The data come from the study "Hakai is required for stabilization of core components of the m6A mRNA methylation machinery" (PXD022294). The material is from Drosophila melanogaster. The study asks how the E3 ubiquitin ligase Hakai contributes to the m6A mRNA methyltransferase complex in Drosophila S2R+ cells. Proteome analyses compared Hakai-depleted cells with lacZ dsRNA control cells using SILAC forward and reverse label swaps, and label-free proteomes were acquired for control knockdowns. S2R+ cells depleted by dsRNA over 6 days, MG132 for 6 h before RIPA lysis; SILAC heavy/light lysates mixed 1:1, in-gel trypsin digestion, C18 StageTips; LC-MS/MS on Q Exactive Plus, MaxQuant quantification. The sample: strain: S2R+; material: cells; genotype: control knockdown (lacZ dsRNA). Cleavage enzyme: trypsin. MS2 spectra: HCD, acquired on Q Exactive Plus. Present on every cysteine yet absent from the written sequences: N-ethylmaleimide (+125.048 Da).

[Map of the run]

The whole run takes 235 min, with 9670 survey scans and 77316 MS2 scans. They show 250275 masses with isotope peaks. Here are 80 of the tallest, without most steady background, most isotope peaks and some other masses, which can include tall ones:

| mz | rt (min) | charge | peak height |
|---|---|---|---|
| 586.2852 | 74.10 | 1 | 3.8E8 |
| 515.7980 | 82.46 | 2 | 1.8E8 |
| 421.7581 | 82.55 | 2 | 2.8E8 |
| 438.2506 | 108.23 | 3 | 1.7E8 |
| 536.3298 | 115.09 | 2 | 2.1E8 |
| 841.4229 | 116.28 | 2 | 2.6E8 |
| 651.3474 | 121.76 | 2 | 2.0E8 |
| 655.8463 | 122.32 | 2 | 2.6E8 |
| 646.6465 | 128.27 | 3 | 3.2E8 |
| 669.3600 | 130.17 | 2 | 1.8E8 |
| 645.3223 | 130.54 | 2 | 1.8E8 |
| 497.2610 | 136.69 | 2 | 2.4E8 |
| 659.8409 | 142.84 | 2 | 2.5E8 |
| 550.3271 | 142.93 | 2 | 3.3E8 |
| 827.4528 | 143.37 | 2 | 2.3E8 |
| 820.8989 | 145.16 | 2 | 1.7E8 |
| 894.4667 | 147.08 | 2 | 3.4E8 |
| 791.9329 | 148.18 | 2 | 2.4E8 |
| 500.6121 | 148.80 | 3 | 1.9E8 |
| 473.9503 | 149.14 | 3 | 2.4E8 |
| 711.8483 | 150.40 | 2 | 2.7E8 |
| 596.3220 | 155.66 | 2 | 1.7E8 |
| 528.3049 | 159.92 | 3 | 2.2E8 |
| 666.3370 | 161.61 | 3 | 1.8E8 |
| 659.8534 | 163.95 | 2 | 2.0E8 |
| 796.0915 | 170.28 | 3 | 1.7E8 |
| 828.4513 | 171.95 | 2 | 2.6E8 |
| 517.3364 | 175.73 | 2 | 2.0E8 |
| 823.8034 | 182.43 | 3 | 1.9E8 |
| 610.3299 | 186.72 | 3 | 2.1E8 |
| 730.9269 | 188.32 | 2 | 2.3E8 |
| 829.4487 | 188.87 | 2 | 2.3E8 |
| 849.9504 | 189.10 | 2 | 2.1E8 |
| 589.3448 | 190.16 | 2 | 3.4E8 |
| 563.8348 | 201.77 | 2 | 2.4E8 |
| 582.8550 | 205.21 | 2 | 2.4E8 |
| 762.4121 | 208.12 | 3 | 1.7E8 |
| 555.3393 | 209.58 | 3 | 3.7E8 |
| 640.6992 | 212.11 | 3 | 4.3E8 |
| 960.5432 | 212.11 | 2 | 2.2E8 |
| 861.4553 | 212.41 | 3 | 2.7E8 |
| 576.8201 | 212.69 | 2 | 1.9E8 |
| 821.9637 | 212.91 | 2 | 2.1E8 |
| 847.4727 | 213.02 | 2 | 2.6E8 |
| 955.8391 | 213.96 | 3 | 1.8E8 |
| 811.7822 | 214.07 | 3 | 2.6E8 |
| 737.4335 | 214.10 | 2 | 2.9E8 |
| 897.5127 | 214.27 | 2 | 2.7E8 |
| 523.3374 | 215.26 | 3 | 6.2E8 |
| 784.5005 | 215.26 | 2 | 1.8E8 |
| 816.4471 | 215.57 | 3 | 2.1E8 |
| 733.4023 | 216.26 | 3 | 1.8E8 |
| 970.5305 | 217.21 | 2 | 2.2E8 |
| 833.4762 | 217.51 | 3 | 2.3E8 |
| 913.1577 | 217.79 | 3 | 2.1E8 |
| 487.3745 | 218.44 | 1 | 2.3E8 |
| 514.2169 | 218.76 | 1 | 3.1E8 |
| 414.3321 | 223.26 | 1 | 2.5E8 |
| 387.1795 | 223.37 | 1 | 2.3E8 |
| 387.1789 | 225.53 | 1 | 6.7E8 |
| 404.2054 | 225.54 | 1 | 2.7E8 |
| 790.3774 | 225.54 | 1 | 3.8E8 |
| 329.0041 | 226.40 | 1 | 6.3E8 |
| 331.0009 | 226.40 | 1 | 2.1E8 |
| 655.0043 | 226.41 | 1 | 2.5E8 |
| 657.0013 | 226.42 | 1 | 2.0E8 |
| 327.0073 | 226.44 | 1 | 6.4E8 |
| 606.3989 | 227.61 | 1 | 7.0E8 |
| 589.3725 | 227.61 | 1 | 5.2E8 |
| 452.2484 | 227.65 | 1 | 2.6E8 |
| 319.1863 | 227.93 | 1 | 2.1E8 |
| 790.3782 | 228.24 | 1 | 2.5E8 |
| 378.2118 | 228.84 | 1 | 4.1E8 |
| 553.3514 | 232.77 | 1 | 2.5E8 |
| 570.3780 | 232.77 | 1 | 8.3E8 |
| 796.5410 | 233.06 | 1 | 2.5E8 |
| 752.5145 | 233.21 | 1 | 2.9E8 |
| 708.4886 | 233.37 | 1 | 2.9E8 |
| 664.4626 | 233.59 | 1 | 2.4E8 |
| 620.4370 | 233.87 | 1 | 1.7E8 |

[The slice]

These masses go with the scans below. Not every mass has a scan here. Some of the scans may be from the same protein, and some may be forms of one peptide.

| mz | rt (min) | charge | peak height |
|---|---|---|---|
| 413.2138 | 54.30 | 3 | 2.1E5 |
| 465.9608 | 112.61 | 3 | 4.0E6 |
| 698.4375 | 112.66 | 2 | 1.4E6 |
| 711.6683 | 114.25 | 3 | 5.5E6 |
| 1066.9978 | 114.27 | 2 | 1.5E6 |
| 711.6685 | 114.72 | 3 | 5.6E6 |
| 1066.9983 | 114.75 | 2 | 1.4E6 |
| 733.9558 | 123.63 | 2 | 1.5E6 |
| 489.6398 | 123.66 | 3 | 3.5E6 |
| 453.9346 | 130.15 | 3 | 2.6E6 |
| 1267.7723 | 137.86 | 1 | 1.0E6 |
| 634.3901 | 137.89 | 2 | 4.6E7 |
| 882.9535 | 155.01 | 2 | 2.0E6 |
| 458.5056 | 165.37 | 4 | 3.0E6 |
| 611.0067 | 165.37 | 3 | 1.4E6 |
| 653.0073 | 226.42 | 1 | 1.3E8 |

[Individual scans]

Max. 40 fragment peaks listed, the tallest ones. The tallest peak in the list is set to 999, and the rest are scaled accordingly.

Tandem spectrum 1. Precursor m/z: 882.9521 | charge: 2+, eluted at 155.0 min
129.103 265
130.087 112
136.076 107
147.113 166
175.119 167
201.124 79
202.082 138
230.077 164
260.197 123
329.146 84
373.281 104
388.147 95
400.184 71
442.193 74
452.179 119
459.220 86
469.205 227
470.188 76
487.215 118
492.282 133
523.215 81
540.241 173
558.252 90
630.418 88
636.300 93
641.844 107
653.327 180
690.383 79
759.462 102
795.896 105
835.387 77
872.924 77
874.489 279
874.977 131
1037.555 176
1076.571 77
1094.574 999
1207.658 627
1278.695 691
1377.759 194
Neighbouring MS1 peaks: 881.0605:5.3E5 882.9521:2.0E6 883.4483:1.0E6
Annotation: no ion series assigned
Proposed sequence: none found

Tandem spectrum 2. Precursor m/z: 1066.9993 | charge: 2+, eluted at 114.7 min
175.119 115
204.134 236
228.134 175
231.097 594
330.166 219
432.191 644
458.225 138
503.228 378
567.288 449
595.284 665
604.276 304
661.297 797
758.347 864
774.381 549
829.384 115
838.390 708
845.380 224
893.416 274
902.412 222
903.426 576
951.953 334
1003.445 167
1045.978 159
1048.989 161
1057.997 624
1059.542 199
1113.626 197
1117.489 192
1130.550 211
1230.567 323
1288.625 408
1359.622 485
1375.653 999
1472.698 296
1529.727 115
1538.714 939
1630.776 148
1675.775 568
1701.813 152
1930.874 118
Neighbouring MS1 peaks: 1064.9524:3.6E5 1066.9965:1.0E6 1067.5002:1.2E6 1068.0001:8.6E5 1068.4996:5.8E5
Annotation: y2 (204.13); y3 (432.19); y4 (503.23); y5 (604.28); y6 (661.30); y7 (774.38); y8 (903.43); y10 (1130.55); y12 (1288.63); y13 (1375.65); y14 (1538.71); y15 (1675.78); y15++ (838.39); y17++ (951.95); b2 (231.10); b3 (330.17); b4 (458.23); b5 (595.28); b6 (758.35); b7 (845.38); b9 (1003.45); b10 (1117.49); b11 (1230.57); b12 (1359.62); b13 (1472.70); b14 (1529.73); b15 (1630.78); b16 (1701.81); y15-H2O++ (829.38); y16-H2O++ (893.42); a5 (567.29); precursor-H2O++ (1058.00); int VQ (228.13)
Proposed sequence: TEVQHYSGTNIELGTACGK
Probability correct: 99%
Source protein: Large ribosomal subunit protein eL30 (B5RIJ9)

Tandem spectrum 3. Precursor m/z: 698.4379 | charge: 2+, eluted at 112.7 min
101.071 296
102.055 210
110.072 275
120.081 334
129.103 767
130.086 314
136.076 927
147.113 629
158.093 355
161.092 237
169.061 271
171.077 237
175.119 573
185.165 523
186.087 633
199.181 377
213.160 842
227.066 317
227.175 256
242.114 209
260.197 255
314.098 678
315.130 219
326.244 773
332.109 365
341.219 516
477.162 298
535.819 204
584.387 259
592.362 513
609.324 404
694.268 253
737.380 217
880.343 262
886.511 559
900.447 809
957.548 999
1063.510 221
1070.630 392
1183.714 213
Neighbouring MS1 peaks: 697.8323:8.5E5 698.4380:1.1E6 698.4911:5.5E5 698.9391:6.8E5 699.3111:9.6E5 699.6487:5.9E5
Annotation: y1 (147.11); y5 (584.39); y8 (886.51); y9 (957.55); y10 (1070.63); y10++ (535.82); y11 (1183.71); y11++ (592.36); b2 (213.16); b3 (326.24); y1-H2O (129.10); y1-NH3 (130.09); a2 (185.17)
Proposed sequence: LVLIASNTPALRK
Probability correct: 99%
Source protein: Large ribosomal subunit protein eL30 (B5RIJ9)

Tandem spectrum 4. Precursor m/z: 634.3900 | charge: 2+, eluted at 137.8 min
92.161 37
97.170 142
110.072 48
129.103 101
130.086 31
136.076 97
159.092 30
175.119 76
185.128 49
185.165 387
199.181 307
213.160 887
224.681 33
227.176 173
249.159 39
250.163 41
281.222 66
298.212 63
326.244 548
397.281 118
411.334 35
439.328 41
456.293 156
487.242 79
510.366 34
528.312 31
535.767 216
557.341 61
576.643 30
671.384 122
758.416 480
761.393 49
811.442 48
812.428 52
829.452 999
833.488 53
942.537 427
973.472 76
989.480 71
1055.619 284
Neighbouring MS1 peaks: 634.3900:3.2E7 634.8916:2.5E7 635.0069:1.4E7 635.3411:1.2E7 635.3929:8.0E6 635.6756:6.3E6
Against scan 3, this peptide measures about 128.10 Da lighter. Recurring here: that scan's b2 and b3. Moved by the same mass: scan 3's y5 to 456.29 (y4 here), y8 to 758.42 (y7 here), y9 to 829.45 (y8 here), y10 to 942.54 (y9 here), y11 to 1055.62 (y10 here).
Annotation: y1 (175.12); y4 (456.29); y5 (557.34); y6 (671.38); y7 (758.42); y8 (829.45); y9 (942.54); y10 (1055.62); y10++ (528.31); b2 (213.16); b3 (326.24); b4 (439.33); b5 (510.37); y8-H2O (811.44); y8-NH3 (812.43); a2 (185.17); a4 (411.33); int IA (185.13); int LI-CO (199.18); int LI (227.18); int LIA (298.21); int VLIA (397.28)
Proposed sequence: LVLIASNTPALR
Probability correct: 99%
Source protein: Large ribosomal subunit protein eL30 (B5RIJ9)

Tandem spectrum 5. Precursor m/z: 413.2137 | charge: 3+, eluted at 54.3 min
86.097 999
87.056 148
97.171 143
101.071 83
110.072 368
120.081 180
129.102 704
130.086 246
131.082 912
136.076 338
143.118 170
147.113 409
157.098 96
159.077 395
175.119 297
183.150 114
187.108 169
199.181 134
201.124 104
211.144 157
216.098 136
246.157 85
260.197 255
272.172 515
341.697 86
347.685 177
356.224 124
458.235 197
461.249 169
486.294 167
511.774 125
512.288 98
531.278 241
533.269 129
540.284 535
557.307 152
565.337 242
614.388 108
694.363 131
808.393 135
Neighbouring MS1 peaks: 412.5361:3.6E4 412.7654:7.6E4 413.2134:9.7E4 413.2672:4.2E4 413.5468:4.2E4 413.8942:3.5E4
Annotation: y1 (175.12); y2 (272.17); y4 (458.24); y5 (557.31); y6 (694.36); y6++ (347.69); y9++ (461.25); y10++ (511.77); y11++ (540.28); b2 (159.08); b3 (216.10); y11-H2O++ (531.28); a2 (131.08); int VG-CO (129.10); int VG (157.10); immonium L/I (86.10); immonium H (110.07)
Proposed sequence: SAGTGGLHVGEPR
Probability correct: 99%
Source protein: Phosphatidylinositol 4-kinase beta (fwd, A0A4D6K881)

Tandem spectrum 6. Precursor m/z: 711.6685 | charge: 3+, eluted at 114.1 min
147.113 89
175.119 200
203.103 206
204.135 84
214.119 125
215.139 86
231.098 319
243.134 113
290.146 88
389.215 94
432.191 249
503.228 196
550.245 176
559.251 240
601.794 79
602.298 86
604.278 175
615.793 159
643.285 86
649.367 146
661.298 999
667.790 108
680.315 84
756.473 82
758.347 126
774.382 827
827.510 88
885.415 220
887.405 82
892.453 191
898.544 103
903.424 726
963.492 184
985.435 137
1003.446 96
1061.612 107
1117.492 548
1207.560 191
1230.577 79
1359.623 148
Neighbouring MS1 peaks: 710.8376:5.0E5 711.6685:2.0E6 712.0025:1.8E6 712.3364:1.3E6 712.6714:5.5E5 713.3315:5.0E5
The same neutral mass as scan 2, at another charge. Recurring here: scan 2's b12, y2, y3, y4, y5, y6, y7 and y8.
Annotation: y1 (147.11); y2 (204.14); y3 (432.19); y4 (503.23); y5 (604.28); y6 (661.30); y7 (774.38); y8 (903.42); b2 (231.10); b6 (758.35); b9 (1003.45); b10 (1117.49); b10++ (559.25); b11 (1230.58); b11++ (615.79); b12 (1359.62); b12++ (680.32); y6-H2O (643.29); y8-H2O (885.42); b9-H2O (985.44); b10-H2O++ (550.25); a2 (203.10); int IE-CO (215.14); int IE (243.13)
Proposed sequence: TEVQHYSGTNIELGTACGK
Probability correct: 99%
Source protein: Large ribosomal subunit protein eL30 (B5RIJ9)

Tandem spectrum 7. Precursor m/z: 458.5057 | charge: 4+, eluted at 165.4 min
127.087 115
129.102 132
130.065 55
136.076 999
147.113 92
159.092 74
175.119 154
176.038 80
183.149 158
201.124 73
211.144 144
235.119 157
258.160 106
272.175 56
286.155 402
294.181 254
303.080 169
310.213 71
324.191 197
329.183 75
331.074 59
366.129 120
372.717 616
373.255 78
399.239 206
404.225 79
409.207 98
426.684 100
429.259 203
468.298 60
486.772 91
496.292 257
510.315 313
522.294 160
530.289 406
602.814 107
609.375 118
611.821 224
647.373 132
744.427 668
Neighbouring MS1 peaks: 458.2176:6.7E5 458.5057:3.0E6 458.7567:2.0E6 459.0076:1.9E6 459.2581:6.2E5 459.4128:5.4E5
Annotation: y1 (175.12); y3 (373.26); y4 (510.32); y5 (647.37); y5++ (324.19); y6 (744.43); y6++ (372.72); y7++ (429.26); y8++ (486.77); y9++ (530.29); y10++ (611.82); b2 (286.16); b3 (399.24); b4 (496.29); b5 (609.38); y10-H2O++ (602.81); a2 (258.16); a4 (468.30); int LP-CO (183.15); int LP (211.14); int PH (235.12); int YSD (366.13); immonium Y (136.08); immonium W (159.09)
Proposed sequence: VWLPLYSDIPHHVVR
Probability correct: 99%
Source protein: Phosphatidylinositol 4-kinase beta (fwd, A0A4D6K881)

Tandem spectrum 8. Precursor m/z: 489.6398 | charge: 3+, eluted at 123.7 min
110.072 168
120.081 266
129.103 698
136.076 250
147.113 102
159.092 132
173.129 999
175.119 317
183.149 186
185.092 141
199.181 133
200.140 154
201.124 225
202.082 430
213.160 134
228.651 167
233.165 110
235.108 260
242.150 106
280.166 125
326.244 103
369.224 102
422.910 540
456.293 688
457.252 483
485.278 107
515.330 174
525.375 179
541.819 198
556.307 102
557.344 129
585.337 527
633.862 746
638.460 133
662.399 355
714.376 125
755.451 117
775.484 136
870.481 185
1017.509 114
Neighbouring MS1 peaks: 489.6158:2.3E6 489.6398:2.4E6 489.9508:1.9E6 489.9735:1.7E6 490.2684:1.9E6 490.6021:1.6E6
Against scan 4, this peptide measures about 199.13 Da heavier. Shared peaks include scan 4's y1, y4 and y5. Shifted by that mass: that scan's b3 to 525.38 (b5 here), b4 to 638.46 (b6 here).
Annotation: y1 (175.12); y4 (456.29); y4++ (228.65); y5 (557.34); b2 (200.14); b5 (525.38); b6 (638.46)
Proposed sequence: AKLVLIASNTPALR
Probability correct: 90%
Source protein: Large ribosomal subunit protein eL30 (B5RIJ9)

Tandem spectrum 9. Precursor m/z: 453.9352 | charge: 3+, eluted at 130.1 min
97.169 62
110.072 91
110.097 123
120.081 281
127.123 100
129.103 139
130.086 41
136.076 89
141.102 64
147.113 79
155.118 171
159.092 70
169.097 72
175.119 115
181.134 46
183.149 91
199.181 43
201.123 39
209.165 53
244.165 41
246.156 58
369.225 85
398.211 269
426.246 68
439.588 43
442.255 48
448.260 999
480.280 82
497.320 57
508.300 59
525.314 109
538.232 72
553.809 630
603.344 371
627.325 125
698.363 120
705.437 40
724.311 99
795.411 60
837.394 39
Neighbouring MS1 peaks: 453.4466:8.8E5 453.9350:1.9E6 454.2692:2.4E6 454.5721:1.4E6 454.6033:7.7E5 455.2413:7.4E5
Annotation: no ion series assigned
Proposed sequence: unknown

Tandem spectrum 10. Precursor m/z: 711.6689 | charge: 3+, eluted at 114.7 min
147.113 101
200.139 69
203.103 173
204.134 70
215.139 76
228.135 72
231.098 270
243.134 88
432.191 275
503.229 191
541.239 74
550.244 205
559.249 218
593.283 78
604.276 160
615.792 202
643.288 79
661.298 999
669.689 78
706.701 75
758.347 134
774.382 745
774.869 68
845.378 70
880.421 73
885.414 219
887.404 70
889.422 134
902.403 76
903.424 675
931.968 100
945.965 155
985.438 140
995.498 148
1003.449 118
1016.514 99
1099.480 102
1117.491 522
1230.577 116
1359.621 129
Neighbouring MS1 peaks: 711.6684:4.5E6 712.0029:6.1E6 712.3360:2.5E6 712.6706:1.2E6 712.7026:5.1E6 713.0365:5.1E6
The same neutral mass as scan 2, at another charge and at about the same time. Shared peaks include that scan's b12, y2, y3, y4, y5, y6, y7 and y8.
Annotation: y1 (147.11); y2 (204.13); y3 (432.19); y4 (503.23); y5 (604.28); y6 (661.30); y7 (774.38); y8 (903.42); y9 (1016.51); b2 (231.10); b6 (758.35); b7 (845.38); b8 (902.40); b9 (1003.45); b10 (1117.49); b10++ (559.25); b11 (1230.58); b11++ (615.79); b12 (1359.62); y6-H2O (643.29); y8-H2O (885.41); b9-H2O (985.44); b10-H2O (1099.48); b10-H2O++ (550.24); a2 (203.10); int VQ-CO (200.14); int IE-CO (215.14); int VQ (228.14); int IE (243.13)
Proposed sequence: TEVQHYSGTNIELGTACGK
Probability correct: 99%
Source protein: Large ribosomal subunit protein eL30 (B5RIJ9)

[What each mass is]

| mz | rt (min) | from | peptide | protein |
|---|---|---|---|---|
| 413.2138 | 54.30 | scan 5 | SAGTGGLHVGEPR | fwd |
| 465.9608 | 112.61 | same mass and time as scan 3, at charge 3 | LVLIASNTPALRK | Large ribosomal subunit protein eL30 (B5RIJ9) |
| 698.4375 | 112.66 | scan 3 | LVLIASNTPALRK | Large ribosomal subunit protein eL30 (B5RIJ9) |
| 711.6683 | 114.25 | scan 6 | TEVQHYSGTNIELGTACGK | Large ribosomal subunit protein eL30 (B5RIJ9) |
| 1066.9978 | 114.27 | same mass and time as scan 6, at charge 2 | TEVQHYSGTNIELGTACGK | Large ribosomal subunit protein eL30 (B5RIJ9) |
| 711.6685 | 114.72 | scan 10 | TEVQHYSGTNIELGTACGK | Large ribosomal subunit protein eL30 (B5RIJ9) |
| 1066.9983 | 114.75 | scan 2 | TEVQHYSGTNIELGTACGK | Large ribosomal subunit protein eL30 (B5RIJ9) |
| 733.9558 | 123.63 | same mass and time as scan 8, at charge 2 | AKLVLIASNTPALR | Large ribosomal subunit protein eL30 (B5RIJ9) |
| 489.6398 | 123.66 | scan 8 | AKLVLIASNTPALR | Large ribosomal subunit protein eL30 (B5RIJ9) |
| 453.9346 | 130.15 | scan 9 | unknown | - |
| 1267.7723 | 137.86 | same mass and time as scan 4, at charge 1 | LVLIASNTPALR | Large ribosomal subunit protein eL30 (B5RIJ9) |
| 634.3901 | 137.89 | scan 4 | LVLIASNTPALR | Large ribosomal subunit protein eL30 (B5RIJ9) |
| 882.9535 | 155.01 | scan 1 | unknown | - |
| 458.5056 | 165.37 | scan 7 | VWLPLYSDIPHHVVR | fwd |
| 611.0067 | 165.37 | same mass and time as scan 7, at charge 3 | VWLPLYSDIPHHVVR | fwd |
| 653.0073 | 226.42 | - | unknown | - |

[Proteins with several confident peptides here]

- Scans 2, 3, 4, 6, 8 and 10: 4 peptides of Large ribosomal subunit protein eL30 (B5RIJ9). These scans cover residues 62-76 and 88-106 of its 130 residues.
- Scans 5 and 7: 2 peptides of Phosphatidylinositol 4-kinase beta (fwd, A0A4D6K881). These scans cover residues 1030-1042 and 1183-1197 of its 1682 residues.